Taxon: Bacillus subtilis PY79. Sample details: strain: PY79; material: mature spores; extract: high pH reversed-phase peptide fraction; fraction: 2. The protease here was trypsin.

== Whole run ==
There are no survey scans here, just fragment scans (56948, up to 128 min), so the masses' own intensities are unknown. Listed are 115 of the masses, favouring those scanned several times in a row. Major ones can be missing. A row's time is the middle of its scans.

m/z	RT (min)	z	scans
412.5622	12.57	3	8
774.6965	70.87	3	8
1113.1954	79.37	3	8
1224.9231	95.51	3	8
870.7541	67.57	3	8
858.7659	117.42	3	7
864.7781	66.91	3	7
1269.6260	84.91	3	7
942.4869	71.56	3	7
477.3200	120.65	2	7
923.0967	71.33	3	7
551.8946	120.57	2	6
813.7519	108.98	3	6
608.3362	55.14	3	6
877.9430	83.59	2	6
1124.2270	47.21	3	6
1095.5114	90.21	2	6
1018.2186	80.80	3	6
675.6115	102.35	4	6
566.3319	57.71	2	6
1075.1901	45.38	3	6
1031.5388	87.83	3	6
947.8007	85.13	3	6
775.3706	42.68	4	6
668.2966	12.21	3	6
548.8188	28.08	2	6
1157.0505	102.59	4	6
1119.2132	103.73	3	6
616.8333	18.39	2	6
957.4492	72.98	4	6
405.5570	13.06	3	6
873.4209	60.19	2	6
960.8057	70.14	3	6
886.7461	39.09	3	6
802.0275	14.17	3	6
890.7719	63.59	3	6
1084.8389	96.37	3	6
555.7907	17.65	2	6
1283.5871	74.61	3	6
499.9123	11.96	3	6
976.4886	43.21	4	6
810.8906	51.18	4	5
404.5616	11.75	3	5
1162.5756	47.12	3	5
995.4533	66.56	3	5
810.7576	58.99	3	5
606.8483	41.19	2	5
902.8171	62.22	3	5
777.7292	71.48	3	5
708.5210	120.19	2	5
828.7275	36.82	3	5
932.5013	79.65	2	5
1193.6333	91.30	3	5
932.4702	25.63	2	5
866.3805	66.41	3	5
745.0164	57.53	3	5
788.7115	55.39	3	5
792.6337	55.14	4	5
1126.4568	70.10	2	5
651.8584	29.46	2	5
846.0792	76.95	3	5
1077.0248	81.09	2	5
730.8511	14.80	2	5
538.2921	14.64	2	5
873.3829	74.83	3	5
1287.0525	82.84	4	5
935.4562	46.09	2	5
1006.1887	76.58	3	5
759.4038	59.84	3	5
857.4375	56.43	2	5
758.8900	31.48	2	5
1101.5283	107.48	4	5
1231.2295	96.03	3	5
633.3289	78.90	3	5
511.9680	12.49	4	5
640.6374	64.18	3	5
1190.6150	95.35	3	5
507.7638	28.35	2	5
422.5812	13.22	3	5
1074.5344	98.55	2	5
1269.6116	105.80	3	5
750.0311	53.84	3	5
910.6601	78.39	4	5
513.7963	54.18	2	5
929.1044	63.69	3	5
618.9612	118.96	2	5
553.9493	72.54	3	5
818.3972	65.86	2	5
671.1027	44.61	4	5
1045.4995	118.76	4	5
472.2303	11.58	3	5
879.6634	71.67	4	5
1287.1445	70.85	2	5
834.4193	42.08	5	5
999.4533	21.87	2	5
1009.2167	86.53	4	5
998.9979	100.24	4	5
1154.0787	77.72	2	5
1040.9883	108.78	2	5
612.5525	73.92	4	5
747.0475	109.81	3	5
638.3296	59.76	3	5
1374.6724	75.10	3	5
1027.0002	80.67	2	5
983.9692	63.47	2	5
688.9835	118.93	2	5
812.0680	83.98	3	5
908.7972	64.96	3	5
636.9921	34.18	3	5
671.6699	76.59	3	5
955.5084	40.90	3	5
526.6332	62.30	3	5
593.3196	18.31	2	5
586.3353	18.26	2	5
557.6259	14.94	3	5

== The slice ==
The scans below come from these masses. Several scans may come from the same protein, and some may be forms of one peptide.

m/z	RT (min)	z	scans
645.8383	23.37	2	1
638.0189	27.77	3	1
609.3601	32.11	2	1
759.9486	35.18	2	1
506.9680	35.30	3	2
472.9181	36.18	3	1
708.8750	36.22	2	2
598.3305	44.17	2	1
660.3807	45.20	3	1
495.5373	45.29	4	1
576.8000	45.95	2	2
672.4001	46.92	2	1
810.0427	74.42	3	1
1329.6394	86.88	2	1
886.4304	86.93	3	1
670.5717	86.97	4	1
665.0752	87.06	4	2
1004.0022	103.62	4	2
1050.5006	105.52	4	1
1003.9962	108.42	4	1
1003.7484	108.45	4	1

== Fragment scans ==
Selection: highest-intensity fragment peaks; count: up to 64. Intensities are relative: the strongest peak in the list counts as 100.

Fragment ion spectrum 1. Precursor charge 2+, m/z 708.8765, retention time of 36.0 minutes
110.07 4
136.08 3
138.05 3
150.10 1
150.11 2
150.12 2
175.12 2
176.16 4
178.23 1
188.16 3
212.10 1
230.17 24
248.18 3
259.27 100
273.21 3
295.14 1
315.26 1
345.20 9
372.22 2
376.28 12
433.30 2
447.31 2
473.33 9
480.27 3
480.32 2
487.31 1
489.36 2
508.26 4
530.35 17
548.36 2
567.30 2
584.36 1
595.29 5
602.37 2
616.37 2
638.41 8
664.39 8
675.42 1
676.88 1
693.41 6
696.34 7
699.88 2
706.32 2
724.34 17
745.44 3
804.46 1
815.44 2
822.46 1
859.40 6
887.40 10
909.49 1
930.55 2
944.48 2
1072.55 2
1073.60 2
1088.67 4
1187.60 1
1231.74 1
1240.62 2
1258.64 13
Rank 1: [+229.1629]-DYSEYPGK[+229.1629], near certain
Marked peaks: 136.08 is Y immonium, 230.17 is cleaved tag, 345.20 is b1+, 376.28 is y1+, 433.30 is y2+, 480.27 is a2+, 508.26 is b2+, 530.35 is y3+, 567.30 is a3+, 595.29 is b3+, 693.41 is y4+, 696.34 is a4+, 699.88 is precursor-H2O++, 706.32 is b4-H2O+, 724.34 is b4+, 822.46 is y5+, 859.40 is a5+, 887.40 is b5+, 909.49 is y6+, 1072.55 is y7+

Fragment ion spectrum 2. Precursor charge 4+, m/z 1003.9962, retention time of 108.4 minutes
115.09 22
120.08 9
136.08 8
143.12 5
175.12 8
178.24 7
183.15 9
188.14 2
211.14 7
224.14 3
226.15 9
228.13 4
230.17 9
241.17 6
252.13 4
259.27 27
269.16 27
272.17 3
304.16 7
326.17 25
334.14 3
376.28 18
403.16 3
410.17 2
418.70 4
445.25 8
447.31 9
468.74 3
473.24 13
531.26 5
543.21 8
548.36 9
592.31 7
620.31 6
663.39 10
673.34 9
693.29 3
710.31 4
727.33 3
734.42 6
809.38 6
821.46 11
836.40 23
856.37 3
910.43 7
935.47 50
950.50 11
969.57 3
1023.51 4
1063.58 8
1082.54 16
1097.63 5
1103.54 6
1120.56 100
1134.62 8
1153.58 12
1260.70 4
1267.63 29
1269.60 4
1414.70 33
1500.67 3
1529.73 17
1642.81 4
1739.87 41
Rank 1: [+229.1629]-GEEQYVFADC[+57.0215]AINIAPDSQDLAEIAIESAN[+0.9840]TAK[+229.1629], very likely
Marked peaks: 120.08 is F immonium, 136.08 is Y immonium, 230.17 is cleaved tag, 334.14 is int(FAD), 376.28 is y1+, 447.31 is y2+, 543.21 is int(PDSQD), 548.36 is y3+, 663.39 is y4+, 673.34 is b4+, 734.42 is y5+, 821.46 is y6+, 836.40 is b5+, 935.47 is b6+, 950.50 is y7+, 1063.58 is y8+, 1082.54 is b7+, 1134.62 is y9+, 1153.58 is b8+

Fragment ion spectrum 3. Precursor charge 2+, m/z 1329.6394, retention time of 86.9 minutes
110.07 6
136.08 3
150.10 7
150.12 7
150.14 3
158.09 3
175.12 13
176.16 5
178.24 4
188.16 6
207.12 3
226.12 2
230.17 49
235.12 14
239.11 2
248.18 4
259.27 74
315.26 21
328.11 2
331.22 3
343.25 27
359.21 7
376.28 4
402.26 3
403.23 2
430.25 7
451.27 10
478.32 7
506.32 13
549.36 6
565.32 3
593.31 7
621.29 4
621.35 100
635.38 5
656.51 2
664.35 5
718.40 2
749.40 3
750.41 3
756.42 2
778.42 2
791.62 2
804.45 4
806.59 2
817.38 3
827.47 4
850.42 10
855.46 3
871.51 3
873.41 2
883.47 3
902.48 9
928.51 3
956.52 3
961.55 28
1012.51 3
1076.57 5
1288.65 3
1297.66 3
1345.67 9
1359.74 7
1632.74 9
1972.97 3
Rank 1: [+229.1629]-IYDPHTYEGM[+15.9949]EDLVQAFVER picked at isotope +1, very likely or [+229.1629]-IYDPHTYEGM[+15.9949]EDLVAQFVER picked at isotope +1, long shot
The peaks leave doubt about the order of one residue pair.
Marked peaks, taking the likeliest candidate: 110.07 is H immonium, 136.08 is Y immonium, 158.09 is y1-NH3+, 175.12 is y1+, 207.12 is int(PH-CO), 230.17 is cleaved tag, 235.12 is int(PH), 239.11 is int(HT), 315.26 is a1+, 343.25 is b1+, 403.23 is y3+, 478.32 is a2+, 506.32 is b2+, 621.35 is b3+, 718.40 is b4+, 749.40 is y6+, 827.47 is a5+, 855.46 is b5+, 961.55 is y8+, 1076.57 is y9+, 1288.65 is y11-CH4SO+, 1345.67 is y12-CH4SO+, 1632.74 is b12-CH4SO+

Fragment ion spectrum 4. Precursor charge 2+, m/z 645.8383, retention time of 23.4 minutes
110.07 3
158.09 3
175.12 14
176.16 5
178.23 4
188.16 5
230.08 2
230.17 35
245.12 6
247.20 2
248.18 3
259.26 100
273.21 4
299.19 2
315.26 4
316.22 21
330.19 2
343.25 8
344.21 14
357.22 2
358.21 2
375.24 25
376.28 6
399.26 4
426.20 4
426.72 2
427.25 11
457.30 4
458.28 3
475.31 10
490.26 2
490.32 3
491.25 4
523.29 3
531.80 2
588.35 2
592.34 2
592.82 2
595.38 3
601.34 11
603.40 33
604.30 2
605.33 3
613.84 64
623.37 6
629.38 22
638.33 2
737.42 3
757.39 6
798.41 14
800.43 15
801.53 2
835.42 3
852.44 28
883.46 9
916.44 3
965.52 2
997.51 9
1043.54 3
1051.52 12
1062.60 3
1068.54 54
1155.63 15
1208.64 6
Rank 1: [+229.1629]-NM[+15.9949]PVNDLSR, near certain
Marked peaks: 158.09 is y1-NH3+, 175.12 is y1+, 230.17 is cleaved tag, 245.12 is y2-NH3+, 316.22 is a1+, 344.21 is b1+, 357.22 is y3-H2O+, 358.21 is y3-NH3+, 375.24 is y3+, 427.25 is b2-CH4SO+, 490.26 is y4+, 491.25 is b2+, 604.30 is y5+, 613.84 is precursor-CH4SO++, 623.37 is b4-CH4SO+, 737.42 is b5-CH4SO+, 800.43 is y7+, 852.44 is b6-CH4SO+, 883.46 is y8-CH4SO+, 916.44 is b6+, 965.52 is b7-CH4SO+

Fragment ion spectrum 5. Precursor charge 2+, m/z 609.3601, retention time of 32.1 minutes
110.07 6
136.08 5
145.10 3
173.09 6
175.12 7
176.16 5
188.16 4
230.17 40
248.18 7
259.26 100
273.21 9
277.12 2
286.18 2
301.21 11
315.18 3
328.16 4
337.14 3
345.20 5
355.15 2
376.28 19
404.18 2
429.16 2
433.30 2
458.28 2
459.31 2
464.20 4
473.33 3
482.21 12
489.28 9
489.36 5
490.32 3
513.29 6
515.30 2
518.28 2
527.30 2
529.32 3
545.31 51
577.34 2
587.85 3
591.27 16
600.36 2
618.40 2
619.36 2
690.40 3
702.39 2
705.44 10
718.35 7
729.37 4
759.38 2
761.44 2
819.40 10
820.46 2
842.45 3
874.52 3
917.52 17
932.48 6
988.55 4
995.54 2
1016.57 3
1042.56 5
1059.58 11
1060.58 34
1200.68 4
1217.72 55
Rank 1: [+229.1629]-APDSEIK[+229.1629], near certain
Marked peaks: 230.17 is cleaved tag, 273.21 is a1+, 301.21 is b1+, 376.28 is y1+, 489.36 is y2+, 513.29 is b3+, 600.36 is precursor-H2O++, 618.40 is y3+, 705.44 is y4+, 729.37 is b5+, 820.46 is y5+, 842.45 is b6+, 917.52 is y6+, 1217.72 is precursor+

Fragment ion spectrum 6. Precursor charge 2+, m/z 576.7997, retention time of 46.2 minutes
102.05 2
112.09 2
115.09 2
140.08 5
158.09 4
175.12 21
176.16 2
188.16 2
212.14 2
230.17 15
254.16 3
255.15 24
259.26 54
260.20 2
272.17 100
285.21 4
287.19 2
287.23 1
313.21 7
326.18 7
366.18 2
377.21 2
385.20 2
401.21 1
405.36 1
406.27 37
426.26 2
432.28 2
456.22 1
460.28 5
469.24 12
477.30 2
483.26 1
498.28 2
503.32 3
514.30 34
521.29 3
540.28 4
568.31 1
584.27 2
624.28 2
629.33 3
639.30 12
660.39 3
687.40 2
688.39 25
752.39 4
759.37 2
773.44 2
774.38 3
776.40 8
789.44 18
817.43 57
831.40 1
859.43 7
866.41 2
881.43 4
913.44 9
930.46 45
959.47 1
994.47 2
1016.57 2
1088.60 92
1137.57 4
Rank 1: [+229.1629]-M[+15.9949]FDIEPR, near certain
Marked peaks: 102.05 is E immonium, 112.09 is R-NH3 immonium, 158.09 is y1-NH3+, 175.12 is y1+, 230.17 is cleaved tag, 254.16 is y2-H2O+, 255.15 is y2-NH3+, 272.17 is y2+, 377.21 is b1+, 401.21 is y3+, 460.28 is b2-CH4SO+, 514.30 is y4+, 629.33 is y5+, 639.30 is b3+, 688.39 is b4-CH4SO+, 752.39 is b4+, 759.37 is y6-NH3+, 776.40 is y6+, 817.43 is b5-CH4SO+, 881.43 is b5+

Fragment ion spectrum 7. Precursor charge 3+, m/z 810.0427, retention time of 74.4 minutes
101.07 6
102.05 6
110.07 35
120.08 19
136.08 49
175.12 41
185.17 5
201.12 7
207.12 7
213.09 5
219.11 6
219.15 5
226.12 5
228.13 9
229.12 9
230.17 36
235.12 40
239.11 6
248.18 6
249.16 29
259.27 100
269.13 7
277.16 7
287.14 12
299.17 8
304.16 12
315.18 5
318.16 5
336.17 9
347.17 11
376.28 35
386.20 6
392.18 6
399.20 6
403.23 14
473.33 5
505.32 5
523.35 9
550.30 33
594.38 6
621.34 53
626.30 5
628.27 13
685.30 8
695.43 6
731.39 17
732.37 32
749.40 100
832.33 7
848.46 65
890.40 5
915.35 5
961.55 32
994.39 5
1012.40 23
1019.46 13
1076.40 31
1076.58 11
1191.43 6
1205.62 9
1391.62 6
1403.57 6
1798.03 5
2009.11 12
Rank 1: IYDPHTYEGM[+15.9949]EDLVQAFVER, near certain
Marked peaks: 101.07 is Q immonium, 102.05 is E immonium, 110.07 is H immonium, 120.08 is F immonium, 136.08 is Y immonium, 175.12 is y1+, 201.12 is int(DL-CO), 207.12 is int(PH-CO), 213.09 is int(DP), 219.11 is int(AF), 228.13 is int(VQ), 229.12 is int(DL), 235.12 is int(PH), 239.11 is int(HT), 249.16 is a2+, 277.16 is b2+, 287.14 is y2-NH3+, 299.17 is int(VQA), 304.16 is y2+, 318.16 is int(PHT-H2O), 336.17 is int(PHT), 347.17 is int(QAF), 386.20 is y3-NH3+, 392.18 is b3+, 403.23 is y3+, 550.30 is y4+, 621.34 is y5+, 626.30 is b5+, 628.27 is int(PHTYE), 685.30 is int(PHTYEG), 731.39 is y6-H2O+, 732.37 is y6-NH3+, 749.40 is y6+, 848.46 is y7+, 890.40 is b7+, 961.55 is y8+, 1019.46 is b8+, 1076.58 is y9+, 1205.62 is y10+, 1403.57 is b12-CH4SO+

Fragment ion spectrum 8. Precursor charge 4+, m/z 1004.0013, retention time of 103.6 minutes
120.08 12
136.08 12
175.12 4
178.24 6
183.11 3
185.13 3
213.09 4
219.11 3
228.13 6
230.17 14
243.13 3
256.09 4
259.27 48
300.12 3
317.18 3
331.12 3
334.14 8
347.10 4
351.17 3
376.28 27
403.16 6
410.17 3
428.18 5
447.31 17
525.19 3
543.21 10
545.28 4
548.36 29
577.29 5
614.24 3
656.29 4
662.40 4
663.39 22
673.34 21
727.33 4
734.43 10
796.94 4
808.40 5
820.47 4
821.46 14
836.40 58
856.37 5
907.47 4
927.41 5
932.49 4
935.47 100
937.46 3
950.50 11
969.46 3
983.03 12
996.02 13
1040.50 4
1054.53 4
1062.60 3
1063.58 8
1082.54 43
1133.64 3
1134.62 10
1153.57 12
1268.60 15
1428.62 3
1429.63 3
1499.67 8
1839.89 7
Same precursor as scan 2, but 5 min earlier. Recurring here: scan 2's y2+, y3+, y4+, y5+, y6+, y7+, y8+ and y9+.
Rank 1: [+229.1629]-GEEQYVFADC[+57.0215]AINIAPDSQDLAEIAIESAN[+0.9840]TAK[+229.1629], near certain
Marked peaks: 120.08 is F immonium, 136.08 is Y immonium, 185.13 is int(AI), 213.09 is int(PD), 219.11 is int(FA), 228.13 is int(IN), 230.17 is cleaved tag, 243.13 is int(EI), 300.12 is int(PDS), 331.12 is int(DSQ), 334.14 is int(FAD), 347.10 is int(ADC[+57.0215]), 376.28 is y1+, 428.18 is int(PDSQ), 447.31 is y2+, 543.21 is int(PDSQD), 548.36 is y3+, 656.29 is int(PDSQDL), 663.39 is y4+, 673.34 is b4+, 734.43 is y5+, 808.40 is a5+, 821.46 is y6+, 836.40 is b5+, 907.47 is a6+, 932.49 is y7-H2O+, 935.47 is b6+, 950.50 is y7+, 1054.53 is a7+, 1063.58 is y8+, 1082.54 is b7+, 1134.62 is y9+, 1153.57 is b8+, 1268.60 is b9+, 1428.62 is b10+, 1429.63 is b10+ isotope, 1499.67 is b11+, 1839.89 is b14+

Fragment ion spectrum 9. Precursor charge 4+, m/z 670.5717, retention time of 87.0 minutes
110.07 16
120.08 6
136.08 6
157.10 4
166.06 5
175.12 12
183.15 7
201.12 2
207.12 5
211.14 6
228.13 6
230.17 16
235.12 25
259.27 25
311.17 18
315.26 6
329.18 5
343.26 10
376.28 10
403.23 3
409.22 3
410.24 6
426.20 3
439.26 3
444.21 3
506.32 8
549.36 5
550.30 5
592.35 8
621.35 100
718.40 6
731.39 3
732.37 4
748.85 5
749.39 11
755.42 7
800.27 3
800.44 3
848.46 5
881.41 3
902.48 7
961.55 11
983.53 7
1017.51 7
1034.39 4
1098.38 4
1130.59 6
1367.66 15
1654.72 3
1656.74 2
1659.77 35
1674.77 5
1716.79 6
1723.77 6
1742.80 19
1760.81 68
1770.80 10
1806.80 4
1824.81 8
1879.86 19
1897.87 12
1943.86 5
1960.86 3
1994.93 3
Relative to scan 7, this peptide measures about 251.15 Da heavier. The peaks in common include that scan's y1+, y3+, y4+, y6+, y7+ and y8+.
Rank 1: [+229.1629]-IYDPHTYEGM[+15.9949]EDLVQAFVER and a sodium ion in place of a proton (+21.982 Da), position not fixed by the fragments, very likely
Marked peaks: 110.07 is H immonium, 120.08 is F immonium, 136.08 is Y immonium, 175.12 is y1+, 230.17 is cleaved tag, 311.17 is y5++, 315.26 is a1+, 343.26 is b1+, 403.23 is y3+, 506.32 is b2+, 550.30 is y4+, 621.35 is b3+, 718.40 is b4+, 731.39 is y6-H2O+, 732.37 is y6-NH3+, 749.39 is y6+, 848.46 is y7+, 961.55 is y8+, 1367.66 is y12-CH4SO+, 1654.72 is b12-CH4SO+, 1659.77 is y14-CH4SO+, 1723.77 is y14+, 1760.81 is y15-CH4SO+, 1806.80 is y15-H2O+, 1824.81 is y15+, 1897.87 is y16-CH4SO+, 1943.86 is y16-H2O+, 1994.93 is y17-CH4SO+

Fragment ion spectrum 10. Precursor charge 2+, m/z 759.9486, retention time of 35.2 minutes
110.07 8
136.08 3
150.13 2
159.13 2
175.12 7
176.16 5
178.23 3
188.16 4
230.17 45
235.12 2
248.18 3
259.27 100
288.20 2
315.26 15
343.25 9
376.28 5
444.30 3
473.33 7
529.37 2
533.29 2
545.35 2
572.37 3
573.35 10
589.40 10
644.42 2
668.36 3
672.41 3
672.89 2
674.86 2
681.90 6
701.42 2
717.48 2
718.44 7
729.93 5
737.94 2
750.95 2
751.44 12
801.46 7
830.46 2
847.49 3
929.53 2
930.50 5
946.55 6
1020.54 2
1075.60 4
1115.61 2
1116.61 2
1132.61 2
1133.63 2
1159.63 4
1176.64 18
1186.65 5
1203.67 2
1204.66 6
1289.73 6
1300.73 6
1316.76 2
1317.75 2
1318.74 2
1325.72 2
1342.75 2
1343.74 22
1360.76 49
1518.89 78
Rank 1: [+229.1629]-ITEVEEGK[+229.1629]R, near certain
Marked peaks: 175.12 is y1+, 230.17 is cleaved tag, 315.26 is a1+, 343.25 is b1+, 444.30 is b2+, 545.35 is a3+, 572.37 is y3-NH3+, 573.35 is b3+, 589.40 is y3+, 644.42 is a4+, 672.41 is b4+, 672.89 is b8++, 701.42 is y4-NH3+, 718.44 is y4+, 750.95 is precursor-H2O++, 751.44 is precursor-NH3++, 801.46 is b5+, 830.46 is y5-NH3+, 847.49 is y5+, 929.53 is y6-NH3+, 930.50 is b6+, 946.55 is y6+, 1075.60 is y7+, 1159.63 is y8-NH3+, 1176.64 is y8+, 1518.89 is precursor+

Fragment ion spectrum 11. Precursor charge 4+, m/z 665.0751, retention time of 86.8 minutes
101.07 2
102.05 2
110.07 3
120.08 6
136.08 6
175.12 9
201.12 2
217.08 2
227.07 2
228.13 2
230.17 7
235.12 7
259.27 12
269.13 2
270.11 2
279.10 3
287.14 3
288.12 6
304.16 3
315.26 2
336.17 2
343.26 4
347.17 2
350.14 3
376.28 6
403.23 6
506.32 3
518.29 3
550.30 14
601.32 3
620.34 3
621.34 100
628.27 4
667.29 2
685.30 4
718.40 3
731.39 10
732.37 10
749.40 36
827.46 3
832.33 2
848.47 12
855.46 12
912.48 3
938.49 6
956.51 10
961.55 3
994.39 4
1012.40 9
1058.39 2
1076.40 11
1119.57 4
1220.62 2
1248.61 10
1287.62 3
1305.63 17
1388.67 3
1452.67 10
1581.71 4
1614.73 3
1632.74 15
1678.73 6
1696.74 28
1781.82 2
Relative to scan 7, the neutral mass is about 229.17 Da heavier. Recurring here: scan 7's y1+, y2+, y3+, y4+, y6+, y7+ and y8+. Shifted by that mass: scan 7's b2+ to 506.32, b3+ to 621.34, b5+ to 855.46, b7+ to 1119.57, b8+ to 1248.61.
Rank 1: [+229.1629]-IYDPHTYEGM[+15.9949]EDLVQAFVER, near certain
Marked peaks: 101.07 is Q immonium, 102.05 is E immonium, 110.07 is H immonium, 120.08 is F immonium, 136.08 is Y immonium, 175.12 is y1+, 228.13 is int(VQ), 230.17 is cleaved tag, 235.12 is int(PH), 279.10 is int(YD), 287.14 is y2-NH3+, 304.16 is y2+, 315.26 is a1+, 336.17 is int(PHT), 343.26 is b1+, 347.17 is int(QAF), 350.14 is int(YEG), 403.23 is y3+, 506.32 is b2+, 550.30 is y4+, 621.34 is b3+, 628.27 is int(PHTYE), 685.30 is int(PHTYEG), 718.40 is b4+, 731.39 is y6-H2O+, 732.37 is y6-NH3+, 749.40 is y6+, 827.46 is a5+, 848.47 is y7+, 855.46 is b5+, 938.49 is b6-H2O+, 956.51 is b6+, 961.55 is y8+, 1119.57 is b7+, 1220.62 is a8+, 1248.61 is b8+, 1287.62 is b9-H2O+, 1305.63 is b9+, 1388.67 is b10-CH4SO+, 1452.67 is b10+, 1581.71 is b11+, 1632.74 is b12-CH4SO+, 1678.73 is b12-H2O+, 1696.74 is b12+

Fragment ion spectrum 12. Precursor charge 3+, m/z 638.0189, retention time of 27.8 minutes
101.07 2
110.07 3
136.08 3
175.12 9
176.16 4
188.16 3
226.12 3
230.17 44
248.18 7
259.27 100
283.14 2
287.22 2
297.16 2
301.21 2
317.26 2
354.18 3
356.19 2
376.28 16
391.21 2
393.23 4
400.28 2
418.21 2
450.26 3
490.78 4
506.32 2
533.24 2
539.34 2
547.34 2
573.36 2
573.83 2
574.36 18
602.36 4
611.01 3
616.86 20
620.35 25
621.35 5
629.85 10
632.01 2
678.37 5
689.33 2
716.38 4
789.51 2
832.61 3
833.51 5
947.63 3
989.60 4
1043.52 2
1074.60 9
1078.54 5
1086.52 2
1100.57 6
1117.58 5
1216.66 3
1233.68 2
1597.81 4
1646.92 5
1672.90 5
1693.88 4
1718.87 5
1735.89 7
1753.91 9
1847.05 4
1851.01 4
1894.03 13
Rank 1: unknown

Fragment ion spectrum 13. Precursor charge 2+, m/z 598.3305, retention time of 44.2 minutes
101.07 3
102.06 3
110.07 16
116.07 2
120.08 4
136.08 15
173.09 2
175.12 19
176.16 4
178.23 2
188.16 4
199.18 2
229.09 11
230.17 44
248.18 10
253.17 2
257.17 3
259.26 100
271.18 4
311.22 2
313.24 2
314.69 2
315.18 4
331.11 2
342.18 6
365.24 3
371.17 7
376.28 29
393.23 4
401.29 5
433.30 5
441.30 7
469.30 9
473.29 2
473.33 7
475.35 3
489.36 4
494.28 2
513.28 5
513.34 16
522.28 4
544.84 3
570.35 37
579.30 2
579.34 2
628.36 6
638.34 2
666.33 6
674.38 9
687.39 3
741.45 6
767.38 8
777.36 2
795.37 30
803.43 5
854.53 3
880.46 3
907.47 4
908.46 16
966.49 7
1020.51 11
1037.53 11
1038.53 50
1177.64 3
Rank 1: [+229.1629]-YEGSELLR, near certain
Marked peaks: 102.06 is E immonium, 136.08 is Y immonium, 175.12 is y1+, 230.17 is cleaved tag, 271.18 is y2-NH3+, 365.24 is a1+, 393.23 is b1+, 401.29 is y3+, 494.28 is a2+, 522.28 is b2+, 579.30 is b3+, 638.34 is a4+, 666.33 is b4+, 674.38 is y6+, 767.38 is a5+, 777.36 is b5-H2O+, 795.37 is b5+, 803.43 is y7+, 880.46 is a6+, 908.46 is b6+

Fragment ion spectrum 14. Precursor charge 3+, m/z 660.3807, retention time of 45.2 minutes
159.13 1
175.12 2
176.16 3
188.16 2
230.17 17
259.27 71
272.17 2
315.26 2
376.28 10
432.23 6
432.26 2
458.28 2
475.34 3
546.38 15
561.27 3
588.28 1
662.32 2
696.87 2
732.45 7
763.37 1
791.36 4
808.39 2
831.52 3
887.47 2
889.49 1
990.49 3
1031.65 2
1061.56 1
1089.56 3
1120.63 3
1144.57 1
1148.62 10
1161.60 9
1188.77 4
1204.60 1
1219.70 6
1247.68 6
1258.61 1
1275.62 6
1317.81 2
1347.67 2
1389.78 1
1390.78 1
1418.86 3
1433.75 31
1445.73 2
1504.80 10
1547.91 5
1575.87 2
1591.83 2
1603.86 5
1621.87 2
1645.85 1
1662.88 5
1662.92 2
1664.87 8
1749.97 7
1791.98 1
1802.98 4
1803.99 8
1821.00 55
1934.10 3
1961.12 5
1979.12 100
Rank 1: [+229.1629]-SDETEK[+229.1629]VADAVK[+229.1629], near certain
Marked peaks: 230.17 is cleaved tag, 376.28 is y1+, 432.23 is b2+, 475.34 is y2+, 546.38 is y3+, 561.27 is b3+, 662.32 is b4+, 732.45 is y5+, 763.37 is a5+, 791.36 is b5+, 831.52 is y6+, 1120.63 is a6+, 1148.62 is b6+, 1188.77 is y7+, 1219.70 is a7+, 1247.68 is b7+, 1317.81 is y8+, 1418.86 is y9+, 1433.75 is b9+, 1504.80 is b10+, 1547.91 is y10+, 1575.87 is a11+, 1603.86 is b11+, 1662.92 is y11+, 1979.12 is precursor+

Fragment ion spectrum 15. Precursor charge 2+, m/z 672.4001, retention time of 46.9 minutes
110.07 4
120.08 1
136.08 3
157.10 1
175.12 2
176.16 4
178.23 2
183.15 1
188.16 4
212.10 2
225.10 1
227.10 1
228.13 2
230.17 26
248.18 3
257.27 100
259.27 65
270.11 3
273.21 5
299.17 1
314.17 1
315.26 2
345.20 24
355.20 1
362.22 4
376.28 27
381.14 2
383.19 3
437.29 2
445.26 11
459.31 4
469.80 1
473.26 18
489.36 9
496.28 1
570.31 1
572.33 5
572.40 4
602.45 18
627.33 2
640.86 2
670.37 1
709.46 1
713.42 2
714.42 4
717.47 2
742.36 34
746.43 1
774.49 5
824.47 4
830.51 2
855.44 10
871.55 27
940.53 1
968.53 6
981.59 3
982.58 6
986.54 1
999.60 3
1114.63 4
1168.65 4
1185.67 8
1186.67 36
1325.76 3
Rank 1: [+229.1629]-DQPGDLIK[+229.1629], near certain
Marked peaks: 230.17 is cleaved tag, 270.11 is int(PGD), 345.20 is b1+, 376.28 is y1+, 383.19 is int(PGDL), 445.26 is a2+, 473.26 is b2+, 489.36 is y2+, 496.28 is int(PGDLI), 570.31 is b3+, 602.45 is y3+, 627.33 is b4+, 717.47 is y4+, 742.36 is b5+, 774.49 is y5+, 855.44 is b6+, 871.55 is y6+, 940.53 is a7+, 968.53 is b7+, 981.59 is y7-H2O+, 982.58 is y7-NH3+, 999.60 is y7+

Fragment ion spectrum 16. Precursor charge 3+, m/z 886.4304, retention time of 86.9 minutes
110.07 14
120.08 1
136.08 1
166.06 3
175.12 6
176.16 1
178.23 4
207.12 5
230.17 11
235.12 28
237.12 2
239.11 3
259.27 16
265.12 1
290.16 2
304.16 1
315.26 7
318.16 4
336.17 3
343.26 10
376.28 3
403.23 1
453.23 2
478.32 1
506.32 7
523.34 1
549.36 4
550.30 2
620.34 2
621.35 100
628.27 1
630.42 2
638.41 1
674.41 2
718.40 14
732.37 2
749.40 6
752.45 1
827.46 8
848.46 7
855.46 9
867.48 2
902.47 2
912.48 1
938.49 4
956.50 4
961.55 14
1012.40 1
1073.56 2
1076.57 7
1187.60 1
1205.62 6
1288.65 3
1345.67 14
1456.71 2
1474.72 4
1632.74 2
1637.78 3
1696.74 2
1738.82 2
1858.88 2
The same neutral mass as scan 11, at another charge and at about the same time. Shared peaks include scan 11's b12+, y1+, y2+, y3+, y4+, y6+, y7+ and y8+.
Rank 1: [+229.1629]-IYDPHTYEGM[+15.9949]EDLVQAFVER, very likely or [+229.1629]-IYDPHTYEGM[+15.9949]EDLVAQFVER, long shot
The peaks leave doubt about the order of one residue pair.
Marked peaks, taking the likeliest candidate: 110.07 is H immonium, 120.08 is F immonium, 136.08 is Y immonium, 175.12 is y1+, 207.12 is int(PH-CO), 230.17 is cleaved tag, 235.12 is int(PH), 237.12 is int(TY-CO), 239.11 is int(HT), 265.12 is int(TY), 304.16 is y2+, 315.26 is a1+, 318.16 is int(PHT-H2O), 336.17 is int(PHT), 343.26 is b1+, 403.23 is y3+, 478.32 is a2+, 506.32 is b2+, 550.30 is y4+, 621.35 is b3+, 628.27 is int(PHTYE), 718.40 is b4+, 732.37 is y6-NH3+, 749.40 is y6+, 827.46 is a5+, 848.46 is y7+, 855.46 is b5+, 938.49 is b6-H2O+, 956.50 is b6+, 961.55 is y8+, 1076.57 is y9+, 1187.60 is y10-H2O+, 1205.62 is y10+, 1288.65 is y11-CH4SO+, 1345.67 is y12-CH4SO+, 1474.72 is y13-CH4SO+, 1632.74 is b12-CH4SO+, 1637.78 is y14-CH4SO+, 1696.74 is b12+, 1738.82 is y15-CH4SO+

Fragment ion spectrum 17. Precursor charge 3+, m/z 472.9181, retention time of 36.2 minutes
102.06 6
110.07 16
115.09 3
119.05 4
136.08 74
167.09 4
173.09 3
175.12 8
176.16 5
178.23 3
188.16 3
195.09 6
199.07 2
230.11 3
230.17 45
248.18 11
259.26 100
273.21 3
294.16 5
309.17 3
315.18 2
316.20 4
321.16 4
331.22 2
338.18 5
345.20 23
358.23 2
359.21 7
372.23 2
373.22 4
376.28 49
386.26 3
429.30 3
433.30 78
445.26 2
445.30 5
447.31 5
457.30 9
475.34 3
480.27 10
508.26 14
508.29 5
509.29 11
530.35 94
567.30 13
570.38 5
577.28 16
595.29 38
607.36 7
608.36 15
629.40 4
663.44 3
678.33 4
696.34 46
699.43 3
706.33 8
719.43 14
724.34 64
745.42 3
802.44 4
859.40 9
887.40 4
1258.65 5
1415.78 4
Same neutral mass as scan 1, in a different charge state and at about the same time. Recurring here: that scan's b1+, b2+, b3+, b4+, b5+, y1+, y2+ and y3+.
Rank 1: [+229.1629]-DYSEYPGK[+229.1629], near certain
Marked peaks: 102.06 is E immonium, 136.08 is Y immonium, 230.17 is cleaved tag, 345.20 is b1+, 376.28 is y1+, 433.30 is y2+, 480.27 is a2+, 508.26 is b2+, 530.35 is y3+, 567.30 is a3+, 577.28 is b3-H2O+, 595.29 is b3+, 696.34 is a4+, 706.33 is b4-H2O+, 724.34 is b4+, 859.40 is a5+, 887.40 is b5+

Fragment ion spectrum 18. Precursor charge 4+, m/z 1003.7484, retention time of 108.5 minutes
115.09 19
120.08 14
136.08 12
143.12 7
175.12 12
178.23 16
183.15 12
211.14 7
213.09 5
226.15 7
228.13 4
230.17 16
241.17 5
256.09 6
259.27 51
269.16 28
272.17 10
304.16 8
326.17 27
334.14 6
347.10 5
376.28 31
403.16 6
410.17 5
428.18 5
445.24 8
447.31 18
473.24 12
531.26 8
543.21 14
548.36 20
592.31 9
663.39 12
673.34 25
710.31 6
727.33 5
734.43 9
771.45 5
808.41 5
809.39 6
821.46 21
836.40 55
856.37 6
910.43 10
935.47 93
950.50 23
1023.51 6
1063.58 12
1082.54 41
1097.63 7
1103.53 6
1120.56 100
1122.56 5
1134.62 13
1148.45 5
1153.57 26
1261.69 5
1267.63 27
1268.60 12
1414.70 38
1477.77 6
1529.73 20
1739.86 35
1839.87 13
Compared with scan 2, this peptide measures about 0.99 Da lighter. Shared peaks include scan 2's b4+, b5+, b6+, b7+, b8+, y1+, y2+ and y3+.
Rank 1: [+229.1629]-GEEQYVFADC[+57.0215]AINIAPDSQDLAEIAIESANTAK[+229.1629], very likely
Marked peaks: 120.08 is F immonium, 136.08 is Y immonium, 230.17 is cleaved tag, 334.14 is int(FAD), 347.10 is int(ADC[+57.0215]), 376.28 is y1+, 428.18 is int(PDSQ), 447.31 is y2+, 543.21 is int(PDSQD), 548.36 is y3+, 673.34 is b4+, 808.41 is a5+, 836.40 is b5+, 935.47 is b6+, 1082.54 is b7+, 1153.57 is b8+, 1268.60 is b9+, 1839.87 is b14+

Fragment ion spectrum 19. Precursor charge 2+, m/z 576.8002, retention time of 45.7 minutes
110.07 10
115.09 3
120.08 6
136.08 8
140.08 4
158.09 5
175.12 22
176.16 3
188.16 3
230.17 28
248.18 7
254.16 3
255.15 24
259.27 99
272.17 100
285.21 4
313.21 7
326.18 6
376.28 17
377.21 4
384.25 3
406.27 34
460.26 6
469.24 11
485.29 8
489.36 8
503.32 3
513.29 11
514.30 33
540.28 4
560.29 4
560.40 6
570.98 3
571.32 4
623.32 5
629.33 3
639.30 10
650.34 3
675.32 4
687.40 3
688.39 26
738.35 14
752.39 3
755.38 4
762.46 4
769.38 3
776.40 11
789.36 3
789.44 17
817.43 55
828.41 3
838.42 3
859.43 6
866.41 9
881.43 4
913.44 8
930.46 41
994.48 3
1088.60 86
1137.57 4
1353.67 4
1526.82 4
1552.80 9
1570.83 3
The same precursor as scan 6. Recurring here: that scan's b3+, b4+, b5+, y1+, y2+, y4+, y5+ and y6+.
Rank 1: [+229.1629]-M[+15.9949]FDIEPR, near certain
Marked peaks: 120.08 is F immonium, 158.09 is y1-NH3+, 175.12 is y1+, 230.17 is cleaved tag, 254.16 is y2-H2O+, 255.15 is y2-NH3+, 272.17 is y2+, 377.21 is b1+, 514.30 is y4+, 629.33 is y5+, 639.30 is b3+, 688.39 is b4-CH4SO+, 752.39 is b4+, 776.40 is y6+, 817.43 is b5-CH4SO+, 881.43 is b5+
Further peaks fit a co-eluting peptide: [+229.1629]-TEYDQVSDALK[+229.1629]/3 at m/z 576.31, with 376.28 is y1+, 460.26 is b2+, 489.36 is y2+, 560.40 is y3+, 623.32 is b3+, 738.35 is b4+, 762.46 is y5+, 866.41 is b5+

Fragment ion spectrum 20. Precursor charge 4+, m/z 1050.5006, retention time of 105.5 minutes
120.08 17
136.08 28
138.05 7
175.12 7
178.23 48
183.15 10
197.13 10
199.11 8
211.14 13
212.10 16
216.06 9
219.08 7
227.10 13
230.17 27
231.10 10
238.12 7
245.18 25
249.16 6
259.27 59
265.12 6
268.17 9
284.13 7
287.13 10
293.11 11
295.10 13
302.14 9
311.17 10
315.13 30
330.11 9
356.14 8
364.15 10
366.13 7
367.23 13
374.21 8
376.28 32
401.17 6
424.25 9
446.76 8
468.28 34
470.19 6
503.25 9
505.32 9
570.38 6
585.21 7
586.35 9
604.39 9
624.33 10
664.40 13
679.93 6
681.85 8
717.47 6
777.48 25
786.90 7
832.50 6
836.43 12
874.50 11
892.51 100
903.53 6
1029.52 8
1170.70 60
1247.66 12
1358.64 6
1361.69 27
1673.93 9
Rank 1: [+229.1629]-HTPVIDPEENPNVFEGDQFPTGSYGSVITAIYEAM[+15.9949]E, very likely
Marked peaks: 120.08 is F immonium, 136.08 is Y immonium, 230.17 is cleaved tag, 231.10 is y2-CH4SO+, 295.10 is y2+, 302.14 is y3-CH4SO+, 311.17 is int(PNV), 356.14 is int(PEE), 364.15 is int(YEA), 366.13 is y3+, 367.23 is b1+, 446.76 is b6++, 468.28 is b2+, 470.19 is int(PEEN), 624.33 is b9++, 664.40 is b4+, 777.48 is b5+, 786.90 is b12++, 836.43 is b13++, 874.50 is b6-H2O+, 892.51 is b6+, 1247.66 is b9+, 1361.69 is b10+

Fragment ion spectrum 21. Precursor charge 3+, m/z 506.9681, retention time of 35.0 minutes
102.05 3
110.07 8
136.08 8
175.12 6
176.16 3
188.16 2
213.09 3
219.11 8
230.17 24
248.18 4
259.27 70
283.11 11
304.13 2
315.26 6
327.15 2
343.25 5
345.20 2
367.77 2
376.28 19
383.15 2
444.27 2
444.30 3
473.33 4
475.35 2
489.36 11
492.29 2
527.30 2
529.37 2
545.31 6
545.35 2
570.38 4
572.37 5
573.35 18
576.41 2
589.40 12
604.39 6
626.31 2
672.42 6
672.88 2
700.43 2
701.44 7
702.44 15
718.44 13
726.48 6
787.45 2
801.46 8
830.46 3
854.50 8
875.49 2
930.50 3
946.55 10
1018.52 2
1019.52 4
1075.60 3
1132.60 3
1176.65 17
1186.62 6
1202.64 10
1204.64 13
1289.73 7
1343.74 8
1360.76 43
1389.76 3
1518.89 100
The same neutral mass as scan 10, at another charge and at about the same time. The peaks in common include that scan's b5+, b6+, y1+, y3+, y4+, y6+, y7+ and y8+.
Rank 1: [+229.1629]-ITEVEEGK[+229.1629]R, near certain
Marked peaks: 102.05 is E immonium, 175.12 is y1+, 230.17 is cleaved tag, 315.26 is a1+, 343.25 is b1+, 444.30 is b2+, 545.35 is a3+, 572.37 is y3-NH3+, 573.35 is b3+, 589.40 is y3+, 672.42 is b4+, 700.43 is y4-H2O+, 718.44 is y4+, 801.46 is b5+, 830.46 is y5-NH3+, 930.50 is b6+, 946.55 is y6+, 1075.60 is y7+, 1176.65 is y8+, 1518.89 is precursor+

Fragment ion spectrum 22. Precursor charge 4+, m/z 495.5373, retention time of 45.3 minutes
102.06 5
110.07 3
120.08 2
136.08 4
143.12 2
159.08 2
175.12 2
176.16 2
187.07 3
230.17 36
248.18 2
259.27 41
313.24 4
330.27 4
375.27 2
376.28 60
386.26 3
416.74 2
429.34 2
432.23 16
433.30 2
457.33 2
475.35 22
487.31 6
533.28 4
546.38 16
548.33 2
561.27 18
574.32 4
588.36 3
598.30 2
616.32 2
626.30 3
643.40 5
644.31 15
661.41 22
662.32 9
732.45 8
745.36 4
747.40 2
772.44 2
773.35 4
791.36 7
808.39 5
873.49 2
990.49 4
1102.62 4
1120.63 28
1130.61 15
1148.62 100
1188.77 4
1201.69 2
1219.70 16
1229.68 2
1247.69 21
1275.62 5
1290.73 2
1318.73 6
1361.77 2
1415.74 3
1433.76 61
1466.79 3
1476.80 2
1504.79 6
Same neutral mass as scan 14, in a different charge state and at about the same time. The peaks in common include that scan's b7+, b9+, b10+, y1+, y2+, y3+, y5+ and y7+.
Rank 1: [+229.1629]-SDETEK[+229.1629]VADAVK[+229.1629], near certain
Marked peaks: 102.06 is E immonium, 159.08 is int(AD-CO), 187.07 is int(AD), 230.17 is cleaved tag, 376.28 is y1+, 432.23 is b2+, 457.33 is y2-H2O+, 475.35 is y2+, 487.31 is int(EK[+229.1629]), 533.28 is a3+, 546.38 is y3+, 561.27 is b3+, 588.36 is int(TEK[+229.1629]), 643.40 is y4-H2O+, 644.31 is b4-H2O+, 661.41 is y4+, 662.32 is b4+, 732.45 is y5+, 773.35 is b5-H2O+, 791.36 is b5+, 1120.63 is a6+, 1130.61 is b6-H2O+, 1148.62 is b6+, 1188.77 is y7+, 1219.70 is a7+, 1229.68 is b7-H2O+, 1247.69 is b7+, 1290.73 is a8+, 1318.73 is b8+, 1415.74 is b9-H2O+, 1433.76 is b9+, 1476.80 is a10+, 1504.79 is b10+

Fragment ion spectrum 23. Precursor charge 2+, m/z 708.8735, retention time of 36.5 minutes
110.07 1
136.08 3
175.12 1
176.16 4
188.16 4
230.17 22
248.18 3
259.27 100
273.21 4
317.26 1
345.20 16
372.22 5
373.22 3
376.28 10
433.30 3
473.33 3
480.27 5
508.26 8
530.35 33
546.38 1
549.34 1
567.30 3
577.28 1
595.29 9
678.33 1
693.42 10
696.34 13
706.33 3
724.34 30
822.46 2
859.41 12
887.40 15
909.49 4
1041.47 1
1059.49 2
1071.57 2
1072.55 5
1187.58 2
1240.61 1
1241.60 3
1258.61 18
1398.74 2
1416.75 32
Same neutral mass as scan 17, at another charge and at about the same time. Shared peaks include scan 17's b1+, b2+, b3+, b4+, b5+, y1+, y2+ and y3+.
Rank 1: [+229.1629]-DYSEYPGK[+229.1629], near certain
Marked peaks: 136.08 is Y immonium, 230.17 is cleaved tag, 345.20 is b1+, 376.28 is y1+, 433.30 is y2+, 480.27 is a2+, 508.26 is b2+, 530.35 is y3+, 567.30 is a3+, 577.28 is b3-H2O+, 595.29 is b3+, 693.42 is y4+, 696.34 is a4+, 706.33 is b4-H2O+, 724.34 is b4+, 822.46 is y5+, 859.41 is a5+, 887.40 is b5+, 909.49 is y6+, 1041.47 is b7+, 1072.55 is y7+, 1416.75 is precursor+

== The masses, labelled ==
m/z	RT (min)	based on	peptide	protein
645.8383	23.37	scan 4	[+229.1629]-NM[+15.9949]PVNDLSR	pta
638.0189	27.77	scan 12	unassigned	-
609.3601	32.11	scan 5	[+229.1629]-APDSEIK[+229.1629]	pta
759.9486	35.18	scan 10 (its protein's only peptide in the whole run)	[+229.1629]-ITEVEEGK[+229.1629]R	fabZ (rests on one peptide)
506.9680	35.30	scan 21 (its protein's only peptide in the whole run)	[+229.1629]-ITEVEEGK[+229.1629]R	fabZ (rests on one peptide)
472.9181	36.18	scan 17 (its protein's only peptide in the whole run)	[+229.1629]-DYSEYPGK[+229.1629]	qcrC (rests on one peptide)
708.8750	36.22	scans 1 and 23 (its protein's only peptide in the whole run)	[+229.1629]-DYSEYPGK[+229.1629]	qcrC (rests on one peptide)
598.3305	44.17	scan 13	[+229.1629]-YEGSELLR	amiE
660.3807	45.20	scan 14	[+229.1629]-SDETEK[+229.1629]VADAVK[+229.1629]	pta
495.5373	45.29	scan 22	[+229.1629]-SDETEK[+229.1629]VADAVK[+229.1629]	pta
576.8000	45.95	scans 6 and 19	[+229.1629]-M[+15.9949]FDIEPR	pta
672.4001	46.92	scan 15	[+229.1629]-DQPGDLIK[+229.1629]	amiE
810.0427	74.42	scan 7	IYDPHTYEGM[+15.9949]EDLVQAFVER	pta
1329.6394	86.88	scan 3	[+229.1629]-IYDPHTYEGM[+15.9949]EDLVQAFVER picked at isotope +1	pta
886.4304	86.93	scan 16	[+229.1629]-IYDPHTYEGM[+15.9949]EDLVQAFVER	pta
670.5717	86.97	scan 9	[+229.1629]-IYDPHTYEGM[+15.9949]EDLVQAFVER + a sodium ion in place of a proton (+21.982 Da) (site open)	pta
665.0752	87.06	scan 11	[+229.1629]-IYDPHTYEGM[+15.9949]EDLVQAFVER	pta
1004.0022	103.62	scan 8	[+229.1629]-GEEQYVFADC[+57.0215]AINIAPDSQDLAEIAIESAN[+0.9840]TAK[+229.1629]	pta
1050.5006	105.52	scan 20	[+229.1629]-HTPVIDPEENPNVFEGDQFPTGSYGSVITAIYEAM[+15.9949]E	amiE
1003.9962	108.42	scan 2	[+229.1629]-GEEQYVFADC[+57.0215]AINIAPDSQDLAEIAIESAN[+0.9840]TAK[+229.1629]	pta
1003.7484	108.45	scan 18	[+229.1629]-GEEQYVFADC[+57.0215]AINIAPDSQDLAEIAIESANTAK[+229.1629]	pta

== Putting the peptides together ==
- Scans 2, 3, 4, 5, 6, 7, 8, 9, 11, 14, 16, 18, 19 and 22: 6 peptides of Phosphate acetyltransferase (pta, P39646). These scans cover residues 69-88, 158-197, 211-222, 252-258 and 296-304 of its 323 residues.
- Scans 13, 15 and 20: 3 peptides of N-acetylmuramyl-L-alanine amidase (amiE, O05213). These scans cover residues 89-96, 146-153 and 406-441 of its 441 residues.